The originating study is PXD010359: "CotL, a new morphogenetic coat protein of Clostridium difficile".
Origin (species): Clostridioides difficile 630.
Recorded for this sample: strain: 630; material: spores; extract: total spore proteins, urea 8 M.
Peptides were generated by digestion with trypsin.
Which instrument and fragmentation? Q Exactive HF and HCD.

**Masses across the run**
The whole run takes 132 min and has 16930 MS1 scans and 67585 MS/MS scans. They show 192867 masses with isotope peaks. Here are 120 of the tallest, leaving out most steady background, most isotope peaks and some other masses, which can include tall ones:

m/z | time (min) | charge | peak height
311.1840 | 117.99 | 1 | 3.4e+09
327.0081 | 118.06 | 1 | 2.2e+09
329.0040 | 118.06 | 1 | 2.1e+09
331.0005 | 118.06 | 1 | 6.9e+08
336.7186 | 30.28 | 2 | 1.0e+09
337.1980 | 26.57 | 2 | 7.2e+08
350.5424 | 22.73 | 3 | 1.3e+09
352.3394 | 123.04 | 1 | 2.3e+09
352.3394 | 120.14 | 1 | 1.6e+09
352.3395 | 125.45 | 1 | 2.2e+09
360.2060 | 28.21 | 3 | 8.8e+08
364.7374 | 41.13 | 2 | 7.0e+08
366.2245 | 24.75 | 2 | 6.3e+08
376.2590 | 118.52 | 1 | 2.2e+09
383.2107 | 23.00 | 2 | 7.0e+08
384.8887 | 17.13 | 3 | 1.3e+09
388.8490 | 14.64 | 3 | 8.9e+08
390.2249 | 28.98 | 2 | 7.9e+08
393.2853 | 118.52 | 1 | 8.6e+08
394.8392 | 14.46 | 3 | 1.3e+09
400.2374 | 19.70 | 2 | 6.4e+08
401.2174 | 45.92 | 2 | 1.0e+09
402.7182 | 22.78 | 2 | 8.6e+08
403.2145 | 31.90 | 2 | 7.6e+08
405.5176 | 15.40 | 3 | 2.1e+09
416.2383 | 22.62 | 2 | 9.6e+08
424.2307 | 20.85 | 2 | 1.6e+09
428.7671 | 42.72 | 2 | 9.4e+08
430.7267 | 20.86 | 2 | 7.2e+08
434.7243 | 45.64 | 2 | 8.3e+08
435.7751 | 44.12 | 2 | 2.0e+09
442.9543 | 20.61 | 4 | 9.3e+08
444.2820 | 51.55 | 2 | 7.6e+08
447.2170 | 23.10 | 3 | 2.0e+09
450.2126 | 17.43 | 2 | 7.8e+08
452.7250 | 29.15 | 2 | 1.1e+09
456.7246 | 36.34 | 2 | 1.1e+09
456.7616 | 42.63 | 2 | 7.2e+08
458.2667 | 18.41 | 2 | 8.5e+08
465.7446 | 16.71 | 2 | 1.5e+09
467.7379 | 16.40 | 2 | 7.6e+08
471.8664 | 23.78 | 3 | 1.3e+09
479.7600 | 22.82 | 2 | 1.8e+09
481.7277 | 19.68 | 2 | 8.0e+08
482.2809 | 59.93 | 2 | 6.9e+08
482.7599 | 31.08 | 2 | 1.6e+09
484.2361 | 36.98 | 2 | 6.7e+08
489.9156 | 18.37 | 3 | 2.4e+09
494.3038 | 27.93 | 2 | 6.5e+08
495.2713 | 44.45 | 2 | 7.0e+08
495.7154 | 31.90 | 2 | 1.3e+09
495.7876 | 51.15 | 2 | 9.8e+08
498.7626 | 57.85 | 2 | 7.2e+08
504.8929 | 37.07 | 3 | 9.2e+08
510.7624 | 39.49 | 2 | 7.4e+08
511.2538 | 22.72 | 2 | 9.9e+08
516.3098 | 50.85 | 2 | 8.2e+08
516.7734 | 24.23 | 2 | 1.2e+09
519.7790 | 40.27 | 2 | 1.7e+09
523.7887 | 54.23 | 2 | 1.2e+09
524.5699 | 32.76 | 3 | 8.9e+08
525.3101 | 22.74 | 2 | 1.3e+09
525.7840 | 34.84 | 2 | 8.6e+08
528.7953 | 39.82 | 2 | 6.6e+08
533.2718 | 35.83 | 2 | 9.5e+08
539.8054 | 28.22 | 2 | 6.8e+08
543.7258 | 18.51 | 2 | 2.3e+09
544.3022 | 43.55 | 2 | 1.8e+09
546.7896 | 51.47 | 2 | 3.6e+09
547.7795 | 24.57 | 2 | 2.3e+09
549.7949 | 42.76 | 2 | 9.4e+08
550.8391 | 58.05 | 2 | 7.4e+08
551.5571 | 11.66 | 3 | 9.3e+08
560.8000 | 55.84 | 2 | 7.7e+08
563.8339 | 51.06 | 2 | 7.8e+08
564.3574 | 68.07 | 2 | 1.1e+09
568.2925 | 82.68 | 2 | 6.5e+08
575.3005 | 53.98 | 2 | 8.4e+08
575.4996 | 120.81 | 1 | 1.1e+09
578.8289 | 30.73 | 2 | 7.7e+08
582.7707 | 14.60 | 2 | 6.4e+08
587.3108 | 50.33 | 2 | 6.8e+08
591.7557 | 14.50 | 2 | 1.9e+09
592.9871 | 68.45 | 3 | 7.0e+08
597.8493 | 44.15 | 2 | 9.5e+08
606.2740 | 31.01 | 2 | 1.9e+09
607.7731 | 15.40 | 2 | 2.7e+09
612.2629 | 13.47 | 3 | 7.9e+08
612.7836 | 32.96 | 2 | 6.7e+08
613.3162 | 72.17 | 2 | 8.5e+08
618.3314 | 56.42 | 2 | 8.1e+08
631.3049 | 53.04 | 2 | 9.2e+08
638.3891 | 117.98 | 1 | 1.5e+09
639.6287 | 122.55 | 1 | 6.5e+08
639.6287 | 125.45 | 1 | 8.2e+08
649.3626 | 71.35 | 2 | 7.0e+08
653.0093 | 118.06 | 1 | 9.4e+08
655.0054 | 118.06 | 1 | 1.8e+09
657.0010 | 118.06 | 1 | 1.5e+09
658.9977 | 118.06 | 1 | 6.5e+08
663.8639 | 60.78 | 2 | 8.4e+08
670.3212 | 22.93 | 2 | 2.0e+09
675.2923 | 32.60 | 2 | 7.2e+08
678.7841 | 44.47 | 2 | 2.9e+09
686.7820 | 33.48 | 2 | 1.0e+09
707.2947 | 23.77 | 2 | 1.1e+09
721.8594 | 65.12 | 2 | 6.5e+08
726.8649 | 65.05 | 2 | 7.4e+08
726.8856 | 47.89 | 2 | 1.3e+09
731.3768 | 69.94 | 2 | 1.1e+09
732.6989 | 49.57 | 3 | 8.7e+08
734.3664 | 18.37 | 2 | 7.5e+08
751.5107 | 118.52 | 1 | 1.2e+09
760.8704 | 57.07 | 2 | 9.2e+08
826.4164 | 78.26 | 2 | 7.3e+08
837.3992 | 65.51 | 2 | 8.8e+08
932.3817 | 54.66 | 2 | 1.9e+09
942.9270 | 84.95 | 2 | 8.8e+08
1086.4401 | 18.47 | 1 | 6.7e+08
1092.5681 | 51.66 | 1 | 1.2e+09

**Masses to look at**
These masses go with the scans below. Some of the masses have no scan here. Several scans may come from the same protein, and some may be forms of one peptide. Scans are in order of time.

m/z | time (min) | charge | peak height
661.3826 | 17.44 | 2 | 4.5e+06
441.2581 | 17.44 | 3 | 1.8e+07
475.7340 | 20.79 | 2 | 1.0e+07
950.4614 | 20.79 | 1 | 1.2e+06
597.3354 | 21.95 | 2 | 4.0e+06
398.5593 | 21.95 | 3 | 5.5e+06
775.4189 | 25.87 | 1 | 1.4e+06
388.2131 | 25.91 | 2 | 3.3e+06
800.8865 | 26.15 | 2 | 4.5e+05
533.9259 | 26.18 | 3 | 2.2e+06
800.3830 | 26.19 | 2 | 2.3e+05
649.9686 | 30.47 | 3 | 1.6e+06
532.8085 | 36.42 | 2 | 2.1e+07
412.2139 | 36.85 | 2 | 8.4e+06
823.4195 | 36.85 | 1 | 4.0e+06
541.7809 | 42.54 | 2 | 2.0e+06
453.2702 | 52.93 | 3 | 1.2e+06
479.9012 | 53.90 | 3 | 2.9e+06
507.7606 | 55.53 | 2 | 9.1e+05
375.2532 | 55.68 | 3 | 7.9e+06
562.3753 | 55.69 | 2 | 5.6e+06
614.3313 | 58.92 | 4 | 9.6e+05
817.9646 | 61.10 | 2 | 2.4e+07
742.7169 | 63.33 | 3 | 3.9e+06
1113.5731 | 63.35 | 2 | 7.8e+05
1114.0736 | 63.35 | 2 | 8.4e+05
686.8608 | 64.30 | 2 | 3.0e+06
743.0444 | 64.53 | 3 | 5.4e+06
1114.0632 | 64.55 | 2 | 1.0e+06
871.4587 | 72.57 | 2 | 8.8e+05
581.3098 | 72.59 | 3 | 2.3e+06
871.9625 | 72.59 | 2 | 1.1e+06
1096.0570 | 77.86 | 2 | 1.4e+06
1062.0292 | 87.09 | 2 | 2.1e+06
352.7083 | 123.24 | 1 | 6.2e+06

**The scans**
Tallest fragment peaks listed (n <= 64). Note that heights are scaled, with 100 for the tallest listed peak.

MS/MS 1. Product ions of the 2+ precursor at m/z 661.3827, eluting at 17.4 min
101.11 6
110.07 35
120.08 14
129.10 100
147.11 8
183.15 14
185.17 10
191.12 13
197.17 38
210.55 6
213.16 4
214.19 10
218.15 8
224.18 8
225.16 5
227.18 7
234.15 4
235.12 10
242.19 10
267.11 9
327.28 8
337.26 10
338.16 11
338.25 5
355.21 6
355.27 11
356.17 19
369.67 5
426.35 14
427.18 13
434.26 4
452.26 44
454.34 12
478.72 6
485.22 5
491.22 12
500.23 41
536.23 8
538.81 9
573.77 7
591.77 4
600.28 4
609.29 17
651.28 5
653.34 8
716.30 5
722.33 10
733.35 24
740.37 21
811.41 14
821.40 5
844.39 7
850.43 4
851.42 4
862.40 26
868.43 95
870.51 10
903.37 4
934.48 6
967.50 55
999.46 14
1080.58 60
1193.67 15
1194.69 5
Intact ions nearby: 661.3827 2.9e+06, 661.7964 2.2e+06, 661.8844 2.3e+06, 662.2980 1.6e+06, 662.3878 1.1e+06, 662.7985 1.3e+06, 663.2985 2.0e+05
Interpretation: KILVGASSNPHAK
Confidence: secure, 99%
Next best: none
Fragment ions:
y_1-H2O 129.10
y_9 868.43
y_11 1080.58
y_10 967.50
y_4 452.26
imm. H 110.07
y_7 740.37
y_12 1193.67
y_8 811.41
a_4 426.35
b_4 454.34
b_3 355.27
int. PH 235.12
b_2 242.19
b_3-H2O 337.26
b_9 870.51
int. LV-CO 185.17
a_2 214.19
y_2 218.15
y_1 147.11
a_3 327.28
y_6 653.34
b_2-H2O 224.18
int. IL 227.18
y_3 355.21
a_1 101.11
b_2-NH3 225.16
b_3-NH3 338.25
int. LV 213.16

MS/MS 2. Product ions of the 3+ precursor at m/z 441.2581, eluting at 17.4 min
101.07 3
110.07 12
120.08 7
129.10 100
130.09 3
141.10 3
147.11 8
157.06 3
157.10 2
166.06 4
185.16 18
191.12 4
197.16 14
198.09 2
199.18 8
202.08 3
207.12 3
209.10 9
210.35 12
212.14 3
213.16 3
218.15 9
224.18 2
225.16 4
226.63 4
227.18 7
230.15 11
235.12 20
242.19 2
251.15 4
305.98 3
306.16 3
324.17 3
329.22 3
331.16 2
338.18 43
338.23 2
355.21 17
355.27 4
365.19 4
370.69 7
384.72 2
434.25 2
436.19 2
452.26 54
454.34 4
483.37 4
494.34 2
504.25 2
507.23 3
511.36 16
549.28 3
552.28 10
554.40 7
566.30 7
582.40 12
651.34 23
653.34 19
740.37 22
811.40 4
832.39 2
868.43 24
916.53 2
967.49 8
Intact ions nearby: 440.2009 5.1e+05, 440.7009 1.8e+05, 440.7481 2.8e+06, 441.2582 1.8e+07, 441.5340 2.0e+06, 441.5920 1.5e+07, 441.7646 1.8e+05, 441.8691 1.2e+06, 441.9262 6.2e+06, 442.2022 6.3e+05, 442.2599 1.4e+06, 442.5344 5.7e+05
The same neutral mass as scan 1, in a different charge state and at about the same time. Recurring here: scan 1's y_2, y_3, y_4, y_6, y_7, y_8, y_9 and y_10.
Interpretation: KILVGASSNPHAK
Confidence: secure, 99%
Next best: none
Fragment ions:
y_1-H2O 129.10
y_4 452.26
y_3-NH3 338.18
y_9 868.43
y_7 740.37
int. PH 235.12
y_6 653.34
int. LV-CO 185.16
y_3 355.21
b_5 511.36
b_6 582.40
imm. H 110.07
y_2 218.15
int. HA 209.10
int. IL-CO 199.18
y_10 967.49
y_1 147.11
y_5 566.30
y_7++ 370.69
a_6 554.40
int. IL 227.18
b_4 454.34
b_2-NH3 225.16
y_8 811.40
a_5 483.37
b_3 355.27
y_4++ 226.63
int. PHA 306.16
int. LV 213.16
y_1-NH3 130.09
y_5-NH3 549.28
int. SN 202.08
int. PH-CO 207.12
y_4-H2O 434.25
b_5-NH3 494.34
int. VG 157.10
b_2-H2O 224.18
b_2 242.19
int. SNPH 436.19

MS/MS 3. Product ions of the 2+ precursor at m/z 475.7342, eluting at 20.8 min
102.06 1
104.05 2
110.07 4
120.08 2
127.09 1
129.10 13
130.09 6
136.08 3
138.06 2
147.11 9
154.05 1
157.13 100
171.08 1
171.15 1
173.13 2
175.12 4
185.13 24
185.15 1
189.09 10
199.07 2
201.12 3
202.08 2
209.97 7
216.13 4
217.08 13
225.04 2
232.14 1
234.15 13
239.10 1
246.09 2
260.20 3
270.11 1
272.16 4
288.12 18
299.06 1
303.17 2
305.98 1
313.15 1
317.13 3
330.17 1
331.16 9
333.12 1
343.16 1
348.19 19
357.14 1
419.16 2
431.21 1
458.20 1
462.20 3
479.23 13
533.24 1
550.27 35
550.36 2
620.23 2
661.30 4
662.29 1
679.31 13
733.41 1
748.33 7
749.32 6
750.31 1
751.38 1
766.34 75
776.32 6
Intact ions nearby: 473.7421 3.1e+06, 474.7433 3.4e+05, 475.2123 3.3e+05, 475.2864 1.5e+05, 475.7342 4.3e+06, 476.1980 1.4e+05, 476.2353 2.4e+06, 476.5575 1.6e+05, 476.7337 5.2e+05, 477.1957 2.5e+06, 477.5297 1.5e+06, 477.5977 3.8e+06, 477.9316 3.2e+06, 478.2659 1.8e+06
Interpretation: ALSEAMNSK
Confidence: secure, 99%
Next best: none
Fragment ions:
a_2 157.13
y_7 766.34
y_5 550.27
b_2 185.13
y_3 348.19
int. SEA 288.12
y_4 479.23
int. SE 217.08
y_1-H2O 129.10
y_2 234.15
y_6 679.31
int. SE-CO 189.09
y_3-NH3 331.16
y_1 147.11
y_7-H2O 748.33
y_1-NH3 130.09
y_2-H2O 216.13
b_3 272.16
y_6-H2O 661.30
y_4-NH3 462.20
int. LS 201.12
int. AMN 317.13
int. SE-H2O 199.07
int. MN 246.09
int. NS 202.08
int. SEAM 419.16
imm. M 104.05
int. LS-CO 173.13
int. SEA-H2O 270.11
y_5-NH3 533.24
y_3-H2O 330.17
y_6-NH3 662.29
int. MNS 333.12
imm. E 102.06
y_8-H2O++ 431.21

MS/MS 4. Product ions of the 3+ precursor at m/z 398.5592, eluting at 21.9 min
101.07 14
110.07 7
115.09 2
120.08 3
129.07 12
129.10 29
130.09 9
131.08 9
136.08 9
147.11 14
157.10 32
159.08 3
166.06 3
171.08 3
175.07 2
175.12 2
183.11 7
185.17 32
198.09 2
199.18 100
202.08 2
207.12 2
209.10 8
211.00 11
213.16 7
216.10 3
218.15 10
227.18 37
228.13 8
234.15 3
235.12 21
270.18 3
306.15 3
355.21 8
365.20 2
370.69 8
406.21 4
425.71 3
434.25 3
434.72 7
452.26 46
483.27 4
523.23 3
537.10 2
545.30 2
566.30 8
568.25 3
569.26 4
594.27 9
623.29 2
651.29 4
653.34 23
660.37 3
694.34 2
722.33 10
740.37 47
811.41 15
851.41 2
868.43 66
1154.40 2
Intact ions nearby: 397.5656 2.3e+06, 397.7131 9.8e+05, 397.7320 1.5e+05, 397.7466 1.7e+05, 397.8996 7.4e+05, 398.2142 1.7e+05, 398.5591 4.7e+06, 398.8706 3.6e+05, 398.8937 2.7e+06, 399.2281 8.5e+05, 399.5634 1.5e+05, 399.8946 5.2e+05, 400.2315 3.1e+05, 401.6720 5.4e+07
Against scan 1, this peptide measures about 128.10 Da lighter. The peaks in common include scan 1's y_1, y_2, y_3, y_4, y_6, y_7, y_8 and y_9. Moved by the same mass: scan 1's b_3 to 227.18 (b_2 here).
Interpretation: ILVGASSNPHAK
Confidence: secure, 99%
Next best: none
Fragment ions:
a_2 199.18
y_9 868.43
y_7 740.37
y_4 452.26
b_2 227.18
int. LV-CO 185.17
int. VG 157.10
y_1-H2O 129.10
y_6 653.34
int. PH 235.12
y_8 811.41
y_1 147.11
int. GA-CO 101.07
int. GA 129.07
y_2 218.15
y_1-NH3 130.09
int. AS-CO 131.08
y_3 355.21
y_7++ 370.69
int. HA 209.10
y_5 566.30
int. VGA 228.13
imm. H 110.07
y_9++ 434.72
int. LV 213.16
y_8++ 406.21
y_9-H2O++ 425.71
int. PHA 306.15
int. AS 159.08
int. GAS 216.10
int. LVG 270.18
y_4-H2O 434.25
int. GAS-H2O 198.09
y_9-NH3 851.41
int. SN 202.08
int. SS 175.07
int. PH-CO 207.12

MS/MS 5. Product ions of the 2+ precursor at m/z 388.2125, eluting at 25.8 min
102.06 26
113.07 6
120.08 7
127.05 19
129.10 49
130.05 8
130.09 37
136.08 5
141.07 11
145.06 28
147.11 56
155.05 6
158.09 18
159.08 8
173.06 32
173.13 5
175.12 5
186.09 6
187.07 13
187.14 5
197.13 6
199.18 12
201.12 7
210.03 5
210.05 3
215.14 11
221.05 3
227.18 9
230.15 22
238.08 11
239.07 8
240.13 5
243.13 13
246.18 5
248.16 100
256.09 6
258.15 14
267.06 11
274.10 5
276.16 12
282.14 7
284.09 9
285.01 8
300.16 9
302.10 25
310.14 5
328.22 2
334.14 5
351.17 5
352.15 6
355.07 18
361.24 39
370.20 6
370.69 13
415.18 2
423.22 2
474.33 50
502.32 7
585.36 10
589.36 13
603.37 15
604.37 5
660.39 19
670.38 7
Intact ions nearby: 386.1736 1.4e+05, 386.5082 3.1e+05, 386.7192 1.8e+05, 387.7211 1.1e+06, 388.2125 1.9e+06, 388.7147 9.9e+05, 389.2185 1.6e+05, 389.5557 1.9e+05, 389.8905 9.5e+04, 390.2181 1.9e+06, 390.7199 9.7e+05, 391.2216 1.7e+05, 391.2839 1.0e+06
Interpretation: DGELITK
Confidence: secure, 99%
Next best: none
Fragment ions:
y_2 248.16
y_1 147.11
y_4 474.33
y_1-H2O 129.10
y_3 361.24
y_1-NH3 130.09
b_2 173.06
a_2 145.06
imm. E 102.06
b_3 302.10
y_2-H2O 230.15
y_6 660.39
y_5 603.37
int. GE 187.07
int. EL 243.13
int. LI-CO 199.18
int. IT 215.14
y_5-H2O 585.36
int. LI 227.18
b_3-H2O 284.09
int. GEL 300.16
int. GE-CO 159.08
int. GEL-H2O 282.14
int. IT-H2O 197.13
b_2-H2O 155.05
int. IT-CO 187.14
a_3 274.10
b_4 415.18
int. LIT 328.22

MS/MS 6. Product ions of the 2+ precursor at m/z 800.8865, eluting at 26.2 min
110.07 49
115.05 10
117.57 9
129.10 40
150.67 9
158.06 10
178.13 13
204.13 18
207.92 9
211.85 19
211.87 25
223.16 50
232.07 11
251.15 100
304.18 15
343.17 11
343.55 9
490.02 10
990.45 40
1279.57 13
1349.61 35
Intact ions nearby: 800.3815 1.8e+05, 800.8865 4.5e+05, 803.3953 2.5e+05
Interpretation: HLAC(+57.02)KPSEMDNLGK as its M+1 isotope
Confidence: uncertain, 60%
Next best: something else, uncertain, 40%
Fragment ions:
b_2 251.15
a_2 223.16
imm. H 110.07
y_9 990.45
y_1-H2O 129.10
y_12 1349.61
y_2 204.13
b_3-H2O 304.18
int. AC(+57.02) 232.07

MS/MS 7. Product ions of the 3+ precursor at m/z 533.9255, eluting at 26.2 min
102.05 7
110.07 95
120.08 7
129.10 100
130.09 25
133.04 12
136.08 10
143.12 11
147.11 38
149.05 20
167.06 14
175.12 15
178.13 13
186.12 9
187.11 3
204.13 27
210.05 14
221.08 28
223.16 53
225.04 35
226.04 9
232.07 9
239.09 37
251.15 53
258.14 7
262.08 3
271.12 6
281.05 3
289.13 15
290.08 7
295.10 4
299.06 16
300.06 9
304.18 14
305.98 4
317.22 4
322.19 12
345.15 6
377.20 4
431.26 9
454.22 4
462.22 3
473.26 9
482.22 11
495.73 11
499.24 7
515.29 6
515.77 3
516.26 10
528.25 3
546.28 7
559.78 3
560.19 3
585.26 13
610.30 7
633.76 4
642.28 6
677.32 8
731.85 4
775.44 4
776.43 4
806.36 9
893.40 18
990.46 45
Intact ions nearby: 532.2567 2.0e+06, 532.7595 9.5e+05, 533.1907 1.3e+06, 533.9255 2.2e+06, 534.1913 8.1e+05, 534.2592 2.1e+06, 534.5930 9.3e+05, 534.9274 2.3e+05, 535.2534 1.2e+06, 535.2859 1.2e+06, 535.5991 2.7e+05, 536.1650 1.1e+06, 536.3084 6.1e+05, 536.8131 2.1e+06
Interpretation: HLAC(+57.02)KPSEMDNLGK
Confidence: secure, 99%
Next best: none
Fragment ions:
y_1-H2O 129.10
imm. H 110.07
b_2 251.15
a_2 223.16
y_9 990.46
y_1 147.11
y_2 204.13
y_1-NH3 130.09
y_8 893.40
int. C(+57.02)K 289.13
b_3-H2O 304.18
b_10++ 585.26
b_3 322.19
imm. C(cam) 133.04
y_9++ 495.73
b_4 482.22
y_4 431.26
int. AC(+57.02) 232.07
y_2-H2O 186.12
y_6 677.32
y_5 546.28
imm. E 102.05
b_5 610.30
b_11++ 642.28
y_13++ 731.85
a_4 454.22
y_3 317.22
b_11-NH3++ 633.76
y_2-NH3 187.11
b_8++ 462.22
precursor-NH3+++ 528.25
y_10++ 559.78

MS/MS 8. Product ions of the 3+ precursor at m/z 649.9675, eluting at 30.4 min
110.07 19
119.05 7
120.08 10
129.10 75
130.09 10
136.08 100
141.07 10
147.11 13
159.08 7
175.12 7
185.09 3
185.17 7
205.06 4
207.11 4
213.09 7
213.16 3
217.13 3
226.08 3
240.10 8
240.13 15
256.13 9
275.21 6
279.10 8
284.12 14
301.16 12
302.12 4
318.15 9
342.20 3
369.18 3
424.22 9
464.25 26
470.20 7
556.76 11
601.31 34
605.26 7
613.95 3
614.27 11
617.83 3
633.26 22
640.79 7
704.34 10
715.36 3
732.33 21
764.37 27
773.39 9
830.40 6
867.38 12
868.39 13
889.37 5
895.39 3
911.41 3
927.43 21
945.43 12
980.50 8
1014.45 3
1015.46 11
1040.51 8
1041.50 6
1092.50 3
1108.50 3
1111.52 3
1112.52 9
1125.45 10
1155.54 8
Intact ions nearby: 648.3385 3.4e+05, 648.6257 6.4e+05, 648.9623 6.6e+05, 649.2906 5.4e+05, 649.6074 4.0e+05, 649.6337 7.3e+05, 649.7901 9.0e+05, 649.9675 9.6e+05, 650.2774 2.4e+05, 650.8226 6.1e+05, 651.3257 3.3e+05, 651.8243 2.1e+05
Interpretation: EKENQYDIYYHSTTR as its M+1 isotope
Confidence: secure, 99%
Next best: none
Fragment ions:
imm. Y 136.08
y_5 601.31
y_6 764.37
y_4 464.25
y_7 927.43
imm. H 110.07
b_2-H2O 240.13
y_5++ 301.16
y_9 1155.54
y_8 1040.51
y_1 175.12
b_7-H2O 889.37
b_3-H2O 369.18
b_3-H2O++ 185.09

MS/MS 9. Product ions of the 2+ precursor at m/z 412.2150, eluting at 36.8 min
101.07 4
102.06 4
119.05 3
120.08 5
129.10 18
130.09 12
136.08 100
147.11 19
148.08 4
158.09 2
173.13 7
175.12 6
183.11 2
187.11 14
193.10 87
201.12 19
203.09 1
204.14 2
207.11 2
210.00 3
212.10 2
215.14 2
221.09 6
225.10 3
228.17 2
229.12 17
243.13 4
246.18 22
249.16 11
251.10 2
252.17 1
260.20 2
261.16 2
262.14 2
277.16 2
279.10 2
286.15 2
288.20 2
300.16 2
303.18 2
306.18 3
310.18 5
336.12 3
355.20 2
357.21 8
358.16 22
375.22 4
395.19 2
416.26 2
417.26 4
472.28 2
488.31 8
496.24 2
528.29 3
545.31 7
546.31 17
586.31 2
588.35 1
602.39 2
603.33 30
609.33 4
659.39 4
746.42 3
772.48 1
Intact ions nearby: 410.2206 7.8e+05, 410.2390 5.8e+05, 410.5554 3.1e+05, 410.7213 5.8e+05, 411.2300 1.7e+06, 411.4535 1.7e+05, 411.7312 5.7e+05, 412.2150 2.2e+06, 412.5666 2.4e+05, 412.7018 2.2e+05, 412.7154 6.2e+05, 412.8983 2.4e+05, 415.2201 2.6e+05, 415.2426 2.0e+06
Interpretation: GYDLEVK
Confidence: probable, 85%
Next best: something else, outside chance, 15%
Fragment ions:
imm. Y 136.08
a_2 193.10
y_5 603.33
y_2 246.18
int. DLE 358.16
int. DL-CO 201.12
y_1 147.11
y_1-H2O 129.10
int. DL 229.12
y_1-NH3 130.09
y_4 488.31
y_3-H2O 357.21
b_2 221.09
y_3 375.22
int. LE 243.13
imm. E 102.06
b_3 336.12
int. YD-CO 251.10
int. LE-CO 215.14
int. YD 279.10
y_2-H2O 228.17
y_5-NH3 586.31

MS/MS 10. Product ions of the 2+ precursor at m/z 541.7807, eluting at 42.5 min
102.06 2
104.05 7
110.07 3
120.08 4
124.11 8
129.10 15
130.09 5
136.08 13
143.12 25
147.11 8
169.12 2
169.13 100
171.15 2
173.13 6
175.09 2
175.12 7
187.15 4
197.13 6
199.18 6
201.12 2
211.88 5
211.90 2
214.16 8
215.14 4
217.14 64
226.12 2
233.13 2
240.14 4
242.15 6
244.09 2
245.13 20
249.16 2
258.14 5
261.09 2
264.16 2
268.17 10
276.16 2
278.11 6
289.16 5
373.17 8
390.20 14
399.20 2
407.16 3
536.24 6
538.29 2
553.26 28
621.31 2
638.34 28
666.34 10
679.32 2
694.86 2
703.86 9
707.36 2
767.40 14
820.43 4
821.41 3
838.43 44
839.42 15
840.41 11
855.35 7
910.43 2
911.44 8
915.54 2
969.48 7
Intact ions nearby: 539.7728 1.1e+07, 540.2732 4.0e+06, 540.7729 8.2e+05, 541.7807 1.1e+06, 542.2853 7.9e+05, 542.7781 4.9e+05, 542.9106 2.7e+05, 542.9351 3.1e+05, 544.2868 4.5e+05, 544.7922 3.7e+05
Interpretation: LMATIYNEK
Confidence: secure, 99%
Next best: none
Fragment ions:
a_2 217.14
y_7 838.43
y_4 553.26
b_2 245.13
y_1-H2O 129.10
y_3 390.20
y_6 767.40
imm. Y 136.08
y_5 666.34
y_1 147.11
y_3-NH3 373.17
y_8 969.48
imm. M 104.05
y_4-NH3 536.24
int. YN 278.11
int. TI-H2O 197.13
y_2-H2O 258.14
y_1-NH3 130.09
y_7-H2O 820.43
int. TI 215.14
int. TI-CO 187.15
int. YNE 407.16
y_7-NH3 821.41
y_2 276.16
imm. E 102.06
b_4-H2O 399.20
int. NE 244.09

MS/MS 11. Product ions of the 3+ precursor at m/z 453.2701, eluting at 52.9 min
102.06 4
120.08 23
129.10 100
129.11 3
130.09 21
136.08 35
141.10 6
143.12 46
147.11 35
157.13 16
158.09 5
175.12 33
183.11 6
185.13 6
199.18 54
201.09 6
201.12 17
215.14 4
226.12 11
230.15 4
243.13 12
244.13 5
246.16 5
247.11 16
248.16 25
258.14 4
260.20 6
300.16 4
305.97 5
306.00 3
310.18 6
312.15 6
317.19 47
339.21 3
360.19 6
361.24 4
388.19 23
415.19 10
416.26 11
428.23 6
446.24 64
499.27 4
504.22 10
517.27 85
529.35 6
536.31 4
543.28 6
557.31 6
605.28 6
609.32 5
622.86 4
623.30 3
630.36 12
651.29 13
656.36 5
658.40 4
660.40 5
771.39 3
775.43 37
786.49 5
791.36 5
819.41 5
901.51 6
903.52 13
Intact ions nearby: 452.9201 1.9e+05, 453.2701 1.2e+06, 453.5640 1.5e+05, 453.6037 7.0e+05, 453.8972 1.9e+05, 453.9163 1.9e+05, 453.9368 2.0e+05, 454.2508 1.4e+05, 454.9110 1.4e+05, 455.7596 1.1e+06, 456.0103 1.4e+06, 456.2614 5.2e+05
Relative to scan 5, the neutral mass is about 582.38 Da heavier. Recurring here: scan 5's y_1, y_2, y_3 and y_6.
Interpretation: LIEVKDGELITK
Confidence: probable, 95%
Next best: none
Fragment ions:
y_1-H2O 129.10
a_2 199.18
y_7 775.43
y_1 147.11
y_2 248.16
y_1-NH3 130.09
y_8 903.52
int. DGEL 415.19
y_10-H2O++ 557.31
y_6 660.40
y_3 361.24
imm. E 102.06
y_11++ 622.86
y_2-H2O 230.15

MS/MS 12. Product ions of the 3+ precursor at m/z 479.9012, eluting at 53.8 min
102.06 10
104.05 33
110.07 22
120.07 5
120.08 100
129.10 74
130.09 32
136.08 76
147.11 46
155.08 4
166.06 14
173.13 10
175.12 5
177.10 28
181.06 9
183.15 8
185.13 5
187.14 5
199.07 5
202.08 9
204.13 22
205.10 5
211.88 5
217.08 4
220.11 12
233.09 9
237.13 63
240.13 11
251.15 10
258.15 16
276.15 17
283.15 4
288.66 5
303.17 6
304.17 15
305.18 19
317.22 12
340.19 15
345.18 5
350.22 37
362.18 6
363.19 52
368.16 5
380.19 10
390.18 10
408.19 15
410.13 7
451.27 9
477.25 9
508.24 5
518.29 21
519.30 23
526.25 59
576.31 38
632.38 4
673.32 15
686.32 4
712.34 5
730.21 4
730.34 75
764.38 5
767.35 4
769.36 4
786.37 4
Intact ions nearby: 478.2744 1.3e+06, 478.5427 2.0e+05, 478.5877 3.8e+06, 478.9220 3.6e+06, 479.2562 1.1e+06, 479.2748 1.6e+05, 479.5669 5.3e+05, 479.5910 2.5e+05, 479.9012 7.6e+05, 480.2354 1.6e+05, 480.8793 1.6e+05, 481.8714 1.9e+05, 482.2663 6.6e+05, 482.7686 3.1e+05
Interpretation: VHIEPMGFYSEK as its M+1 isotope
Confidence: secure, 99%
Next best: none
Fragment ions:
imm. F 120.08
imm. Y 136.08
y_6 730.34
y_1-H2O 129.10
b_2 237.13
y_4 526.25
y_3 363.19
y_1 147.11
b_5 576.31
b_3 350.22
imm. M 104.05
y_1-NH3 130.09
int. GF-CO 177.10
imm. H 110.07
y_2 276.15
y_2-H2O 258.15
y_5 673.32
int. IEP 340.19
b_4++ 240.13
imm. E 102.06
int. HI 251.15
int. HIE 380.19
int. HIEP 477.25
int. HIE-H2O 362.18
int. GFY 368.16
b_7 764.38
int. SE-H2O 199.07
y_4-H2O 508.24
int. GF 205.10
b_5++ 288.66
y_3-H2O 345.18
y_6-H2O 712.34
int. SE 217.08

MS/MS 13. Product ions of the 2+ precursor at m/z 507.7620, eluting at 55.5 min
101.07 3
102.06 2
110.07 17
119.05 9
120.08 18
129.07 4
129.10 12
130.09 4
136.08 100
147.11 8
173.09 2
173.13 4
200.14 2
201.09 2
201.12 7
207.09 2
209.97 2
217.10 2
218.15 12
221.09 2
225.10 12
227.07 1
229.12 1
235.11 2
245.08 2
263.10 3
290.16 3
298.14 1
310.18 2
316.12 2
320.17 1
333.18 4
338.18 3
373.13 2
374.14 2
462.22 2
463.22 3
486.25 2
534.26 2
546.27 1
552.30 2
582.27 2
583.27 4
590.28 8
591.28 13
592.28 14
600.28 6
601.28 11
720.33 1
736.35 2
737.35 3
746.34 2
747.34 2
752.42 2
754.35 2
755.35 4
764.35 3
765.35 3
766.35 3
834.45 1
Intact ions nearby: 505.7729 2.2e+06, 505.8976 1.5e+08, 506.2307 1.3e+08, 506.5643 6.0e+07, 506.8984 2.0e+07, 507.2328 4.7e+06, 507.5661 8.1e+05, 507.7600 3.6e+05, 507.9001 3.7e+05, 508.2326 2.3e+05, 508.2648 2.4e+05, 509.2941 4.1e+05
Interpretation: FDSIIEYK
Confidence: probable, 95%
Next best: none
Fragment ions:
imm. Y 136.08
imm. F 120.08
y_1-H2O 129.10
y_1 147.11
int. SI 201.12
y_1-NH3 130.09
int. SI-CO 173.13
b_4 463.22
b_2 263.10
imm. E 102.06
y_2 310.18
a_2 235.11
y_6 752.42
y_4 552.30

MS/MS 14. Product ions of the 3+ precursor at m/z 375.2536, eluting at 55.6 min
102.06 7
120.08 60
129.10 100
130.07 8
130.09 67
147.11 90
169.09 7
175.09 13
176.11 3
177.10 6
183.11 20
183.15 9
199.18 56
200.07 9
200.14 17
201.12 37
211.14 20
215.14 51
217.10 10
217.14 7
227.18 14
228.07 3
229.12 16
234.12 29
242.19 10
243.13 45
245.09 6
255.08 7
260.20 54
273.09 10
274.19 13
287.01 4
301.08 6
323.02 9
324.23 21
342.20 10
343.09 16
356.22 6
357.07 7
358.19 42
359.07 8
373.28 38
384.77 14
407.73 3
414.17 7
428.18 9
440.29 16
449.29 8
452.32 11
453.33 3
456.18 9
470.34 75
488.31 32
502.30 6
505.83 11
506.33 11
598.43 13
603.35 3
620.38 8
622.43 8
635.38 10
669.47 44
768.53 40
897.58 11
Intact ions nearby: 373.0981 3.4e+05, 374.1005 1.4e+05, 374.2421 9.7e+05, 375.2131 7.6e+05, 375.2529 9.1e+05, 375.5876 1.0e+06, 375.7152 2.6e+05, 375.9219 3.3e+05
Interpretation: ILEVAKPLLK
Confidence: secure, 99%
Next best: none
Fragment ions:
y_1-H2O 129.10
y_1 147.11
y_4 470.34
y_1-NH3 130.09
a_2 199.18
y_2 260.20
int. LE-CO 215.14
int. LE 243.13
y_6 669.47
y_7 768.53
y_3 373.28
int. EV-CO 201.12
int. PLL 324.23
int. PL 211.14
int. AK 200.14
int. EV 229.12
y_8-H2O++ 440.29
y_7++ 384.77
b_2 227.18
y_5 598.43
y_8 897.58
y_9++ M+1 506.33
y_9++ 505.83
y_2-H2O 242.19
int. PL-CO 183.15
y_8++ 449.29
imm. E 102.06
b_3 356.22

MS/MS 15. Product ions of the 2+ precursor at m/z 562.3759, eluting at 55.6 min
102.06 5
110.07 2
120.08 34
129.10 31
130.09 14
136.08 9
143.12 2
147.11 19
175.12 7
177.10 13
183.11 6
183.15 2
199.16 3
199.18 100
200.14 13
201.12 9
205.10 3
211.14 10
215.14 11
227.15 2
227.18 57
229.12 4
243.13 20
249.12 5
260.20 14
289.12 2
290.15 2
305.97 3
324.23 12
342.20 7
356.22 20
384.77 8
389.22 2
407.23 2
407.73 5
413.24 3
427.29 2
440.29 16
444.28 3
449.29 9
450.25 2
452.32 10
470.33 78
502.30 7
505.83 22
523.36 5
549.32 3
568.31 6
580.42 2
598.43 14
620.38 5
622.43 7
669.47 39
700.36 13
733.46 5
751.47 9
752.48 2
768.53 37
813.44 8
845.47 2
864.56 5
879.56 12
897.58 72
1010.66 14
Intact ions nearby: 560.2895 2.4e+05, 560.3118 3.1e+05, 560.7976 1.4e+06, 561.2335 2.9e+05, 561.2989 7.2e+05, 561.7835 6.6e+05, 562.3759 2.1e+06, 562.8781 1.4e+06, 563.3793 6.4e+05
Same neutral mass as scan 14, at another charge and at about the same time. Recurring here: scan 14's y_4, y_5, y_6, y_7, y_7++, y_8, y_8++ and y_9++.
Interpretation: ILEVAKPLLK
Confidence: secure, 99%
Next best: none
Fragment ions:
a_2 199.18
y_4 470.33
y_8 897.58
b_2 227.18
y_6 669.47
y_7 768.53
y_1-H2O 129.10
y_9++ 505.83
b_3 356.22
int. LE 243.13
y_1 147.11
y_8-H2O++ 440.29
y_5 598.43
y_2 260.20
y_1-NH3 130.09
y_9 1010.66
int. AK 200.14
int. PLL 324.23
y_8-H2O 879.56
int. LE-CO 215.14
y_4-H2O 452.32
int. PL 211.14
y_8++ 449.29
b_7 751.47
int. EV-CO 201.12
y_7++ 384.77
int. LEV 342.20
b_7-H2O 733.46
b_8 864.56
imm. E 102.06
int. EV 229.12
int. LEVA 413.24
int. PL-CO 183.15

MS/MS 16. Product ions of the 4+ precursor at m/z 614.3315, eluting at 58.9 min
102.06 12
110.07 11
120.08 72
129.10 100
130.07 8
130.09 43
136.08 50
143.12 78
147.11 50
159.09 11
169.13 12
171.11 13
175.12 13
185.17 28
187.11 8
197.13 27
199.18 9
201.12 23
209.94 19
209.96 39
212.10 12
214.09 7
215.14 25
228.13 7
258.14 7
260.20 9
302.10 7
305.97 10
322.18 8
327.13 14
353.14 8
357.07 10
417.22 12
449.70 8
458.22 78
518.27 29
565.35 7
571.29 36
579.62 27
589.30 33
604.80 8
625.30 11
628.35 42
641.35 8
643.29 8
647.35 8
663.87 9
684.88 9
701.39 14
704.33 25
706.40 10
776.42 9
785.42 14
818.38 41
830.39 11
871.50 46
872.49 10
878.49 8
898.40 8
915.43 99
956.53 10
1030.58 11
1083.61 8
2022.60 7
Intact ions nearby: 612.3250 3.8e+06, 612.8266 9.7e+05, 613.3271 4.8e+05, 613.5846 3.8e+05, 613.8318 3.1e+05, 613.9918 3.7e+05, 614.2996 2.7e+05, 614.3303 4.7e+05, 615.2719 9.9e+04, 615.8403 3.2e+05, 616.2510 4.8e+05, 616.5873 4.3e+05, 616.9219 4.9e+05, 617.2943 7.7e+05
Interpretation: VKSLDELKDGAVIAVPNDATNGAR as its M+1 isotope
Confidence: probable, 90%
Next best: none
Fragment ions:
y_9 915.43
y_9++ 458.22
b_12++ 628.35
y_8 818.38
y_6-H2O 571.29
y_6 589.30
y_5 518.27
y_7 704.33
int. PND 327.13
y_23+++ 785.42
y_1 175.12
y_4 417.22
imm. E 102.06
b_13++ 684.88
y_9-NH3 898.40
y_9-NH3++ 449.70
int. GAV 228.13

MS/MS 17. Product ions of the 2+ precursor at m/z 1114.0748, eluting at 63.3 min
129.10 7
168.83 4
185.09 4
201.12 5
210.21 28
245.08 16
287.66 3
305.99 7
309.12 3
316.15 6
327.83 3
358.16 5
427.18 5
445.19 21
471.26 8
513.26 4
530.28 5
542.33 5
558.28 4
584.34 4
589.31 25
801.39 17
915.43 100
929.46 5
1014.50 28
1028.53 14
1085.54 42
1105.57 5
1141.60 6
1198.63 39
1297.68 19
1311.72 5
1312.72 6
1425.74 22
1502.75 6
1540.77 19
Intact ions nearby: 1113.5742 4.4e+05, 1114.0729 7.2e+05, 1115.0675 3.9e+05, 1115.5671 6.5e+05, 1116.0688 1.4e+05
Interpretation: SLDELKDGAVIAVPNDATNGAR as its M+1 isotope
Confidence: secure, 99%
Next best: none
Fragment ions:
y_9 915.43
y_11 1085.54
y_12 1198.63
y_10 1014.50
y_6 589.31
y_15 1425.74
b_4 445.19
y_13 1297.68
y_16 1540.77
b_7 801.39
int. DE 245.08
b_10 1028.53
b_11 1141.60
b_3 316.15
b_13 M+1 1312.72
b_2 201.12
b_4-H2O 427.18
b_13 1311.72
b_9 929.46
int. LDE 358.16
a_5 530.28
b_5 558.28

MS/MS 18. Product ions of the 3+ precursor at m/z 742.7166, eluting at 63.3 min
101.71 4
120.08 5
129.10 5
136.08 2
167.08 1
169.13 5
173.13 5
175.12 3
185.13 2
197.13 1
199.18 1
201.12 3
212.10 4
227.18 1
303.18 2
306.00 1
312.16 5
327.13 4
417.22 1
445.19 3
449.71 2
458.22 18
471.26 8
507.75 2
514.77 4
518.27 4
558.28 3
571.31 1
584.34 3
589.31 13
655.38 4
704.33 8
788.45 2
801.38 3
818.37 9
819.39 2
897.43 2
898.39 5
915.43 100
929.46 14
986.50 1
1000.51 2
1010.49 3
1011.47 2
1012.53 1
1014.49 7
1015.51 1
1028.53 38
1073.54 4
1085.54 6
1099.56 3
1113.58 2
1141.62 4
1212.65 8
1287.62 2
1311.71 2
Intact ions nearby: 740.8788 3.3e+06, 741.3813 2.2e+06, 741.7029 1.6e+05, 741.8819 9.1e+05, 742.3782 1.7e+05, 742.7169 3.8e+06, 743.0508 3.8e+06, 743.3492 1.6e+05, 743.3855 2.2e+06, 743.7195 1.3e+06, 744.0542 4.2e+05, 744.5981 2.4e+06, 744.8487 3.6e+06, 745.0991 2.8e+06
Interpretation: SLDELKDGAVIAVPNDATNGAR
Confidence: secure, 99%
Next best: none
Fragment ions:
y_9 915.43
b_10 1028.53
y_9++ 458.22
b_9 929.46
y_6 589.31
y_8 818.37
y_7 704.33
b_12 1212.65
y_10 1014.49
y_11 1085.54
a_2 173.13
int. VP-CO 169.13
y_9-NH3 898.39
int. PND 327.13
b_11 1141.62
y_5 518.27
b_10++ 514.77
int. PN 212.10
b_5 558.28
y_1 175.12
b_2 201.12
b_4 445.19
y_9-H2O 897.43
y_9-NH3++ 449.71
y_10++ 507.75
b_13 1311.71
int. IA 185.13
y_3 303.18
b_11++ 571.31
y_4 417.22
int. VP 197.13

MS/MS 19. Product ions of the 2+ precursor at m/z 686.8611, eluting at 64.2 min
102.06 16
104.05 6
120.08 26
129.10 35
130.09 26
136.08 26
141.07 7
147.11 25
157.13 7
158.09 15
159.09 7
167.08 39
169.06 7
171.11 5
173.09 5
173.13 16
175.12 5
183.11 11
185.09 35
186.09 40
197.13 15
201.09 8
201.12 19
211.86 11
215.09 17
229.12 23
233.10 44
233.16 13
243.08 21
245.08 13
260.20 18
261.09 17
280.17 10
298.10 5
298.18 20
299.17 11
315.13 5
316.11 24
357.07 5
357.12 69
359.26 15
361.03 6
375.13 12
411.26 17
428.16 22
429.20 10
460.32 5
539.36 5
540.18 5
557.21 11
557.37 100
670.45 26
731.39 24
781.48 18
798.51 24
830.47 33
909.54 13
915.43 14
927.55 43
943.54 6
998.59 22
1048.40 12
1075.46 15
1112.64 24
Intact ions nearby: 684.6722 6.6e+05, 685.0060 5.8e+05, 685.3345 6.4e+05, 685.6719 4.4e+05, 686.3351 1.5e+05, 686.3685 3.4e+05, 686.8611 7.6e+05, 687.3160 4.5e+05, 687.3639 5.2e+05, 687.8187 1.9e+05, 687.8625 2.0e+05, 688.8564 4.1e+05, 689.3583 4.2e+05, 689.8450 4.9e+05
Interpretation: EMNAEQLPTVLK
Confidence: secure, 99%
Next best: none
Fragment ions:
y_5 557.37
b_3-H2O 357.12
a_2 233.10
y_8 927.55
int. NA 186.09
y_1-H2O 129.10
y_6 670.45
y_1-NH3 130.09
y_1 147.11
y_10 1112.64
y_7 798.51
b_4-H2O 428.16
y_9 998.59
b_2-H2O 243.08
int. PTV 298.18
int. TV 201.12
y_2 260.20
y_7-NH3 781.48
b_2 261.09
int. LPTV 411.26
a_1 102.06
int. TV-CO 173.13
int. NA-CO 158.09
y_3 359.26
y_8-H2O 909.54
b_3 375.13
int. TV-H2O 183.11
b_5-H2O 557.21
int. PTV-H2O 280.17
int. AE 201.09
imm. M 104.05
y_5-H2O 539.36
int. NAE 315.13
y_4 460.32
int. AE-CO 173.09

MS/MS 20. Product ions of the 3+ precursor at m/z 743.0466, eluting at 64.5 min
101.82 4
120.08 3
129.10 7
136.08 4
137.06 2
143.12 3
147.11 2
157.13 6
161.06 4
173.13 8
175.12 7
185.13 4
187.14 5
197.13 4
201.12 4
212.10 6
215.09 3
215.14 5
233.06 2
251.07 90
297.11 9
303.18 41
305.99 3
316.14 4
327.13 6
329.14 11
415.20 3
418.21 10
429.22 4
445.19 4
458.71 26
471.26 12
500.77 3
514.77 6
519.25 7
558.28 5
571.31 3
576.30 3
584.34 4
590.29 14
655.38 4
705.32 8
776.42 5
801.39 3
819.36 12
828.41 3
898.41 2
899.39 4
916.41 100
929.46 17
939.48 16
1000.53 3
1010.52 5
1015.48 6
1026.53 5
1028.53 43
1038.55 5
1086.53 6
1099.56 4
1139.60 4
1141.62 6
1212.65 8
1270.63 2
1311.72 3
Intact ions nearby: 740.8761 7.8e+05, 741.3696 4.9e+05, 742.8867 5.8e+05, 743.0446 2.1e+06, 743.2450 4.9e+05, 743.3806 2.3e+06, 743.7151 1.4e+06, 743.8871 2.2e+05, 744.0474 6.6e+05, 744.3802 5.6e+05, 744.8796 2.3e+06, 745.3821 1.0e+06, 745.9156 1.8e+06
Relative to scan 18, this peptide measures about 0.99 Da heavier. The peaks in common include that scan's b_9, b_10, b_10++, b_11++, b_12, b_13, y_1 and y_3. Shifted by that mass: that scan's y_4 to 418.21, y_5 to 519.25, y_6 to 590.29, y_7 to 705.32, y_8 to 819.36.
Interpretation: SLDELKDGAVIAVPNDATN(+0.98)GAR
Confidence: secure, 99%
Next best: none
Fragment ions:
y_9 916.41
b_10 1028.53
y_3 303.18
y_9++ 458.71
b_9 929.46
y_6 590.29
y_8 819.36
y_4 418.21
b_12 1212.65
a_2 173.13
y_7 705.32
y_5 519.25
y_1 175.12
y_10 1015.48
y_11 1086.53
int. PN 212.10
int. PND 327.13
int. IA-CO 157.13
b_10++ 514.77
b_5 558.28
b_10-H2O 1010.52
int. IA 185.13
y_9-NH3 899.39
int. VP 197.13
b_2 201.12
b_4 445.19
b_11++ 571.31
b_13 1311.72
a_10 1000.53
y_9-H2O 898.41

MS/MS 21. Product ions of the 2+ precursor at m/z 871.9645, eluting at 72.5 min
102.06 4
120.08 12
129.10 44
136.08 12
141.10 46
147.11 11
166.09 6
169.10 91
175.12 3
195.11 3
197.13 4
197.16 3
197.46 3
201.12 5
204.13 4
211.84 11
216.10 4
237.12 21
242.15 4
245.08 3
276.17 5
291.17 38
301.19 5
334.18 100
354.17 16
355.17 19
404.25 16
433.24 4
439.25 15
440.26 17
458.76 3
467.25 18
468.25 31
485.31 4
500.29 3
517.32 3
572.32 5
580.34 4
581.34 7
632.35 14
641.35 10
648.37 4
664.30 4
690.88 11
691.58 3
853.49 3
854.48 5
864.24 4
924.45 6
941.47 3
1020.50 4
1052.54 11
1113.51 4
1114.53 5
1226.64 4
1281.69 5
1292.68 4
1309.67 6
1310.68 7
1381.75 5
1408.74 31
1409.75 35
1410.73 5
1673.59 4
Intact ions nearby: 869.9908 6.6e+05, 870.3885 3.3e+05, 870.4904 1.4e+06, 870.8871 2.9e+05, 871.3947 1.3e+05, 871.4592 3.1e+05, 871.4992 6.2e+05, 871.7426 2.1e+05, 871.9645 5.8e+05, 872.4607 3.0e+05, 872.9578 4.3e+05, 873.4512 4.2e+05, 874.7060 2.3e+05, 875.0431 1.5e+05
Interpretation: KFIQDEYKGSIVPAF as its M+1 isotope
Confidence: secure, 99%
Next best: none
Fragment ions:
y_3 334.18
b_12 M+1 1409.75
b_12 1408.74
y_2 237.12
b_5 632.35
imm. F 120.08
imm. Y 136.08
b_8 1052.54
b_7 924.45
y_1 166.09
b_2 276.17
y_4 433.24
imm. E 102.06
b_4 517.32
b_4-NH3 500.29

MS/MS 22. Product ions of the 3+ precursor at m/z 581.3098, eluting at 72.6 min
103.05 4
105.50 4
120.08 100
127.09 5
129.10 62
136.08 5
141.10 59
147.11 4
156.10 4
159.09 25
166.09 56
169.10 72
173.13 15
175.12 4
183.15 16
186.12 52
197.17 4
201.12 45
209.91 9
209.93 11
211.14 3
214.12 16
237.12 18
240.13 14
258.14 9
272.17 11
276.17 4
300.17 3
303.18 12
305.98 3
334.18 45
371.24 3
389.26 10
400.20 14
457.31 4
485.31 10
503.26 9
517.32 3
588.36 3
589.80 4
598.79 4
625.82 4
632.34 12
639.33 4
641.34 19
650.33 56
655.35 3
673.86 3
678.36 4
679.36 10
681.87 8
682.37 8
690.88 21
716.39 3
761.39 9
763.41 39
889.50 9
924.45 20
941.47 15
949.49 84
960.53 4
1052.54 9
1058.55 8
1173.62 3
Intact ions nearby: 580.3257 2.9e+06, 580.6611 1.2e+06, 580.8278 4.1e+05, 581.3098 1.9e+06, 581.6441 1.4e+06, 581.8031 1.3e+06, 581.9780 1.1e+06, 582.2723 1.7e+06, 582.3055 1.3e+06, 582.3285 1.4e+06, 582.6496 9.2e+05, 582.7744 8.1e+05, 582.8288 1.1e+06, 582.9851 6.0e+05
Interpretation: KFIQDEYKGSIVPAF
Confidence: secure, 99%
Next best: none
Fragment ions:
imm. F 120.08
y_1 166.09
b_3-H2O++ 186.12
y_3 334.18
b_7 924.45
y_2 237.12
int. GSI-H2O 240.13
b_5 632.34
b_3 389.26
int. GSI 258.14
b_6 761.39
b_8 1052.54
imm. Y 136.08
b_10-H2O++ 589.80
b_10++ 598.79
b_2 276.17
b_4 517.32
b_11++ 655.35
b_3-H2O 371.24
Probably mixed in: NVWIFAEQR, charge 2, m/z 581.81; its peaks: y_1 175.12, b_2 214.12, y_2 303.18, b_3 400.20, y_4 503.26, y_5 650.33, y_6 763.41, y_7 949.49

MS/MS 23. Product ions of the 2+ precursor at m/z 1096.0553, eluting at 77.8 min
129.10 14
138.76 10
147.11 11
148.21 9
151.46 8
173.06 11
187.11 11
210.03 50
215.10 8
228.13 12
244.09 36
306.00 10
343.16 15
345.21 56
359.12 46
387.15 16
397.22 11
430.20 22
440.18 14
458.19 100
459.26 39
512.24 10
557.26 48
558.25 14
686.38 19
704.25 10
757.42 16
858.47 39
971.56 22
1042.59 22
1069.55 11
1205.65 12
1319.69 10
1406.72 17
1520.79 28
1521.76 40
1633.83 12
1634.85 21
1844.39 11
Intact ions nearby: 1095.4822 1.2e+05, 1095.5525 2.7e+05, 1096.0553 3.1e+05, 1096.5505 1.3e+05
Interpretation: DVDGAVINSNYALTANLNPTK as its M+1 isotope
Confidence: favoured, 70%
Next best: DVDGAVIN(+0.98)SNYALTANLNPTK, outside chance, 25%
The extra dalton could be deamidation or an isotope peak.
Fragment ions, taking the likeliest candidate:
b_5 458.19
y_3 345.21
b_6 557.26
y_8 858.47
y_4 459.26
int. DGA 244.09
y_14 1520.79
a_5 430.20
y_10 1042.59
y_9 971.56
y_6 686.38
y_13 1406.72
y_7 757.42
b_4 387.15
int. VDGA 343.16
b_5-H2O 440.18
y_1-H2O 129.10
y_11 1205.65
int. IN 228.13
int. DG 173.06
a_2 187.11
y_1 147.11
y_12 1319.69
b_2 215.10

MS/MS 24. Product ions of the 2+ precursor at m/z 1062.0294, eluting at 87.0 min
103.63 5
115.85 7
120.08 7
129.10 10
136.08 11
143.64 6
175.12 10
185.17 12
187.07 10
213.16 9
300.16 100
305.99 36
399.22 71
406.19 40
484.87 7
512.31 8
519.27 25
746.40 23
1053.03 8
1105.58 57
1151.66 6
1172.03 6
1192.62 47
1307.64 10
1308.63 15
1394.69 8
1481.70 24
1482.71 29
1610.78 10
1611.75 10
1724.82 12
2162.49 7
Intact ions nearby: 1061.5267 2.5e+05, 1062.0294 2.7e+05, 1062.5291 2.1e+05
Interpretation: DAIVIESSDSPYVNIIAC(+57.02)R as its M+1 isotope
Confidence: secure, 99%
Next best: none
Fragment ions:
b_3 300.16
b_4 399.22
y_9 1105.58
y_10 1192.62
y_3 406.19
y_13 M+1 1482.71
y_4 519.27
y_13 1481.70
y_6 746.40
int. IV-CO 185.17
imm. Y 136.08
y_1 175.12
b_2 187.07
y_11 1307.64
y_14 1610.78
int. IV 213.16
precursor-NH3++ 1053.03
b_5 512.31
y_12 1394.69

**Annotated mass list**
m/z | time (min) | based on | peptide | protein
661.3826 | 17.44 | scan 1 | KILVGASSNPHAK | metQ
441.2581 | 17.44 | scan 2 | KILVGASSNPHAK | metQ
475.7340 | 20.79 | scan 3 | ALSEAMNSK | metQ
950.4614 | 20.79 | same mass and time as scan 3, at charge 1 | ALSEAMNSK | metQ
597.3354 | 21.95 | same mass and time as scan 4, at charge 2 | ILVGASSNPHAK | metQ
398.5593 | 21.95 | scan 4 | ILVGASSNPHAK | metQ
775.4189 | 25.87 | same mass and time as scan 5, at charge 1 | DGELITK | metQ
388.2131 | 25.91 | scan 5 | DGELITK | metQ
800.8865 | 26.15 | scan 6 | HLAC(+57.02)KPSEMDNLGK as its M+1 isotope (uncertain) | TRSP domain C terminus to PRTase_2 (Q186J6), if the peptide is right
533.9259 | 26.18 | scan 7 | HLAC(+57.02)KPSEMDNLGK | TRSP domain C terminus to PRTase_2 (Q186J6)
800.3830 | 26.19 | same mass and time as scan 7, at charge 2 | HLAC(+57.02)KPSEMDNLGK | TRSP domain C terminus to PRTase_2 (Q186J6)
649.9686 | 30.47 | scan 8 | EKENQYDIYYHSTTR as its M+1 isotope | TRSP domain C terminus to PRTase_2 (Q186J6)
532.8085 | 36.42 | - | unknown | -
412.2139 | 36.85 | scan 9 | GYDLEVK | metQ
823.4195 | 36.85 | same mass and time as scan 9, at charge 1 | GYDLEVK | metQ
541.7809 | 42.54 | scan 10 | LMATIYNEK | TRSP domain C terminus to PRTase_2 (Q186J6)
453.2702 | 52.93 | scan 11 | LIEVKDGELITK | metQ
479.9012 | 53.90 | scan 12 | VHIEPMGFYSEK as its M+1 isotope | metQ
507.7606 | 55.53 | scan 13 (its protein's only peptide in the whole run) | FDSIIEYK | Type I-B CRISPR-associated protein Cas8b1/Cst1 (Q182E0) (rests on one peptide)
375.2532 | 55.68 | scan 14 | ILEVAKPLLK | metQ
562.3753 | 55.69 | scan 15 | ILEVAKPLLK | metQ
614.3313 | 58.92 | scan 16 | VKSLDELKDGAVIAVPNDATNGAR as its M+1 isotope | metQ
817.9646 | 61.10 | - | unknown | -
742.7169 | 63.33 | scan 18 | SLDELKDGAVIAVPNDATNGAR | metQ
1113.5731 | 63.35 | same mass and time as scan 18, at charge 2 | SLDELKDGAVIAVPNDATNGAR | metQ
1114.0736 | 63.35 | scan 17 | SLDELKDGAVIAVPNDATNGAR as its M+1 isotope | metQ
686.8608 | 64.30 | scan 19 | EMNAEQLPTVLK | metQ
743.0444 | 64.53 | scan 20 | SLDELKDGAVIAVPNDATN(+0.98)GAR | metQ
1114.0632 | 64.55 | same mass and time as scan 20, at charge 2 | SLDELKDGAVIAVPNDATN(+0.98)GAR | metQ
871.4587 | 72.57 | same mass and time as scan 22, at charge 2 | KFIQDEYKGSIVPAF | metQ
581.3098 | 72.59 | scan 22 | KFIQDEYKGSIVPAF | metQ
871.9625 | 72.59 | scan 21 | KFIQDEYKGSIVPAF as its M+1 isotope | metQ
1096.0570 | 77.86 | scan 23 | DVDGAVINSNYALTANLNPTK as its M+1 isotope (uncertain) | metQ
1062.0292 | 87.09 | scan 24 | DAIVIESSDSPYVNIIAC(+57.02)R as its M+1 isotope | metQ
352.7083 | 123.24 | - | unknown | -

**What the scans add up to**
- Scans 1, 2, 3, 4, 5, 9, 11, 12, 14, 15, 16, 17, 18, 19, 20, 21, 22, 23 and 24: 14 peptides of ABC-type transport system, methionine-specific substrate-binding lipoprotein (metQ, Q18C11). These scans cover residues 29-51, 54-60, 105-140, 150-161, 175-226, 237-245 and 249-263 of its 263 residues.
- Scans 7, 8 and 10: 3 peptides of TRSP domain C terminus to PRTase_2 (CD630_16410, Q186J6). These scans cover residues 48-70 and 322-336 of its 412 residues. Scan 6 may belong here too.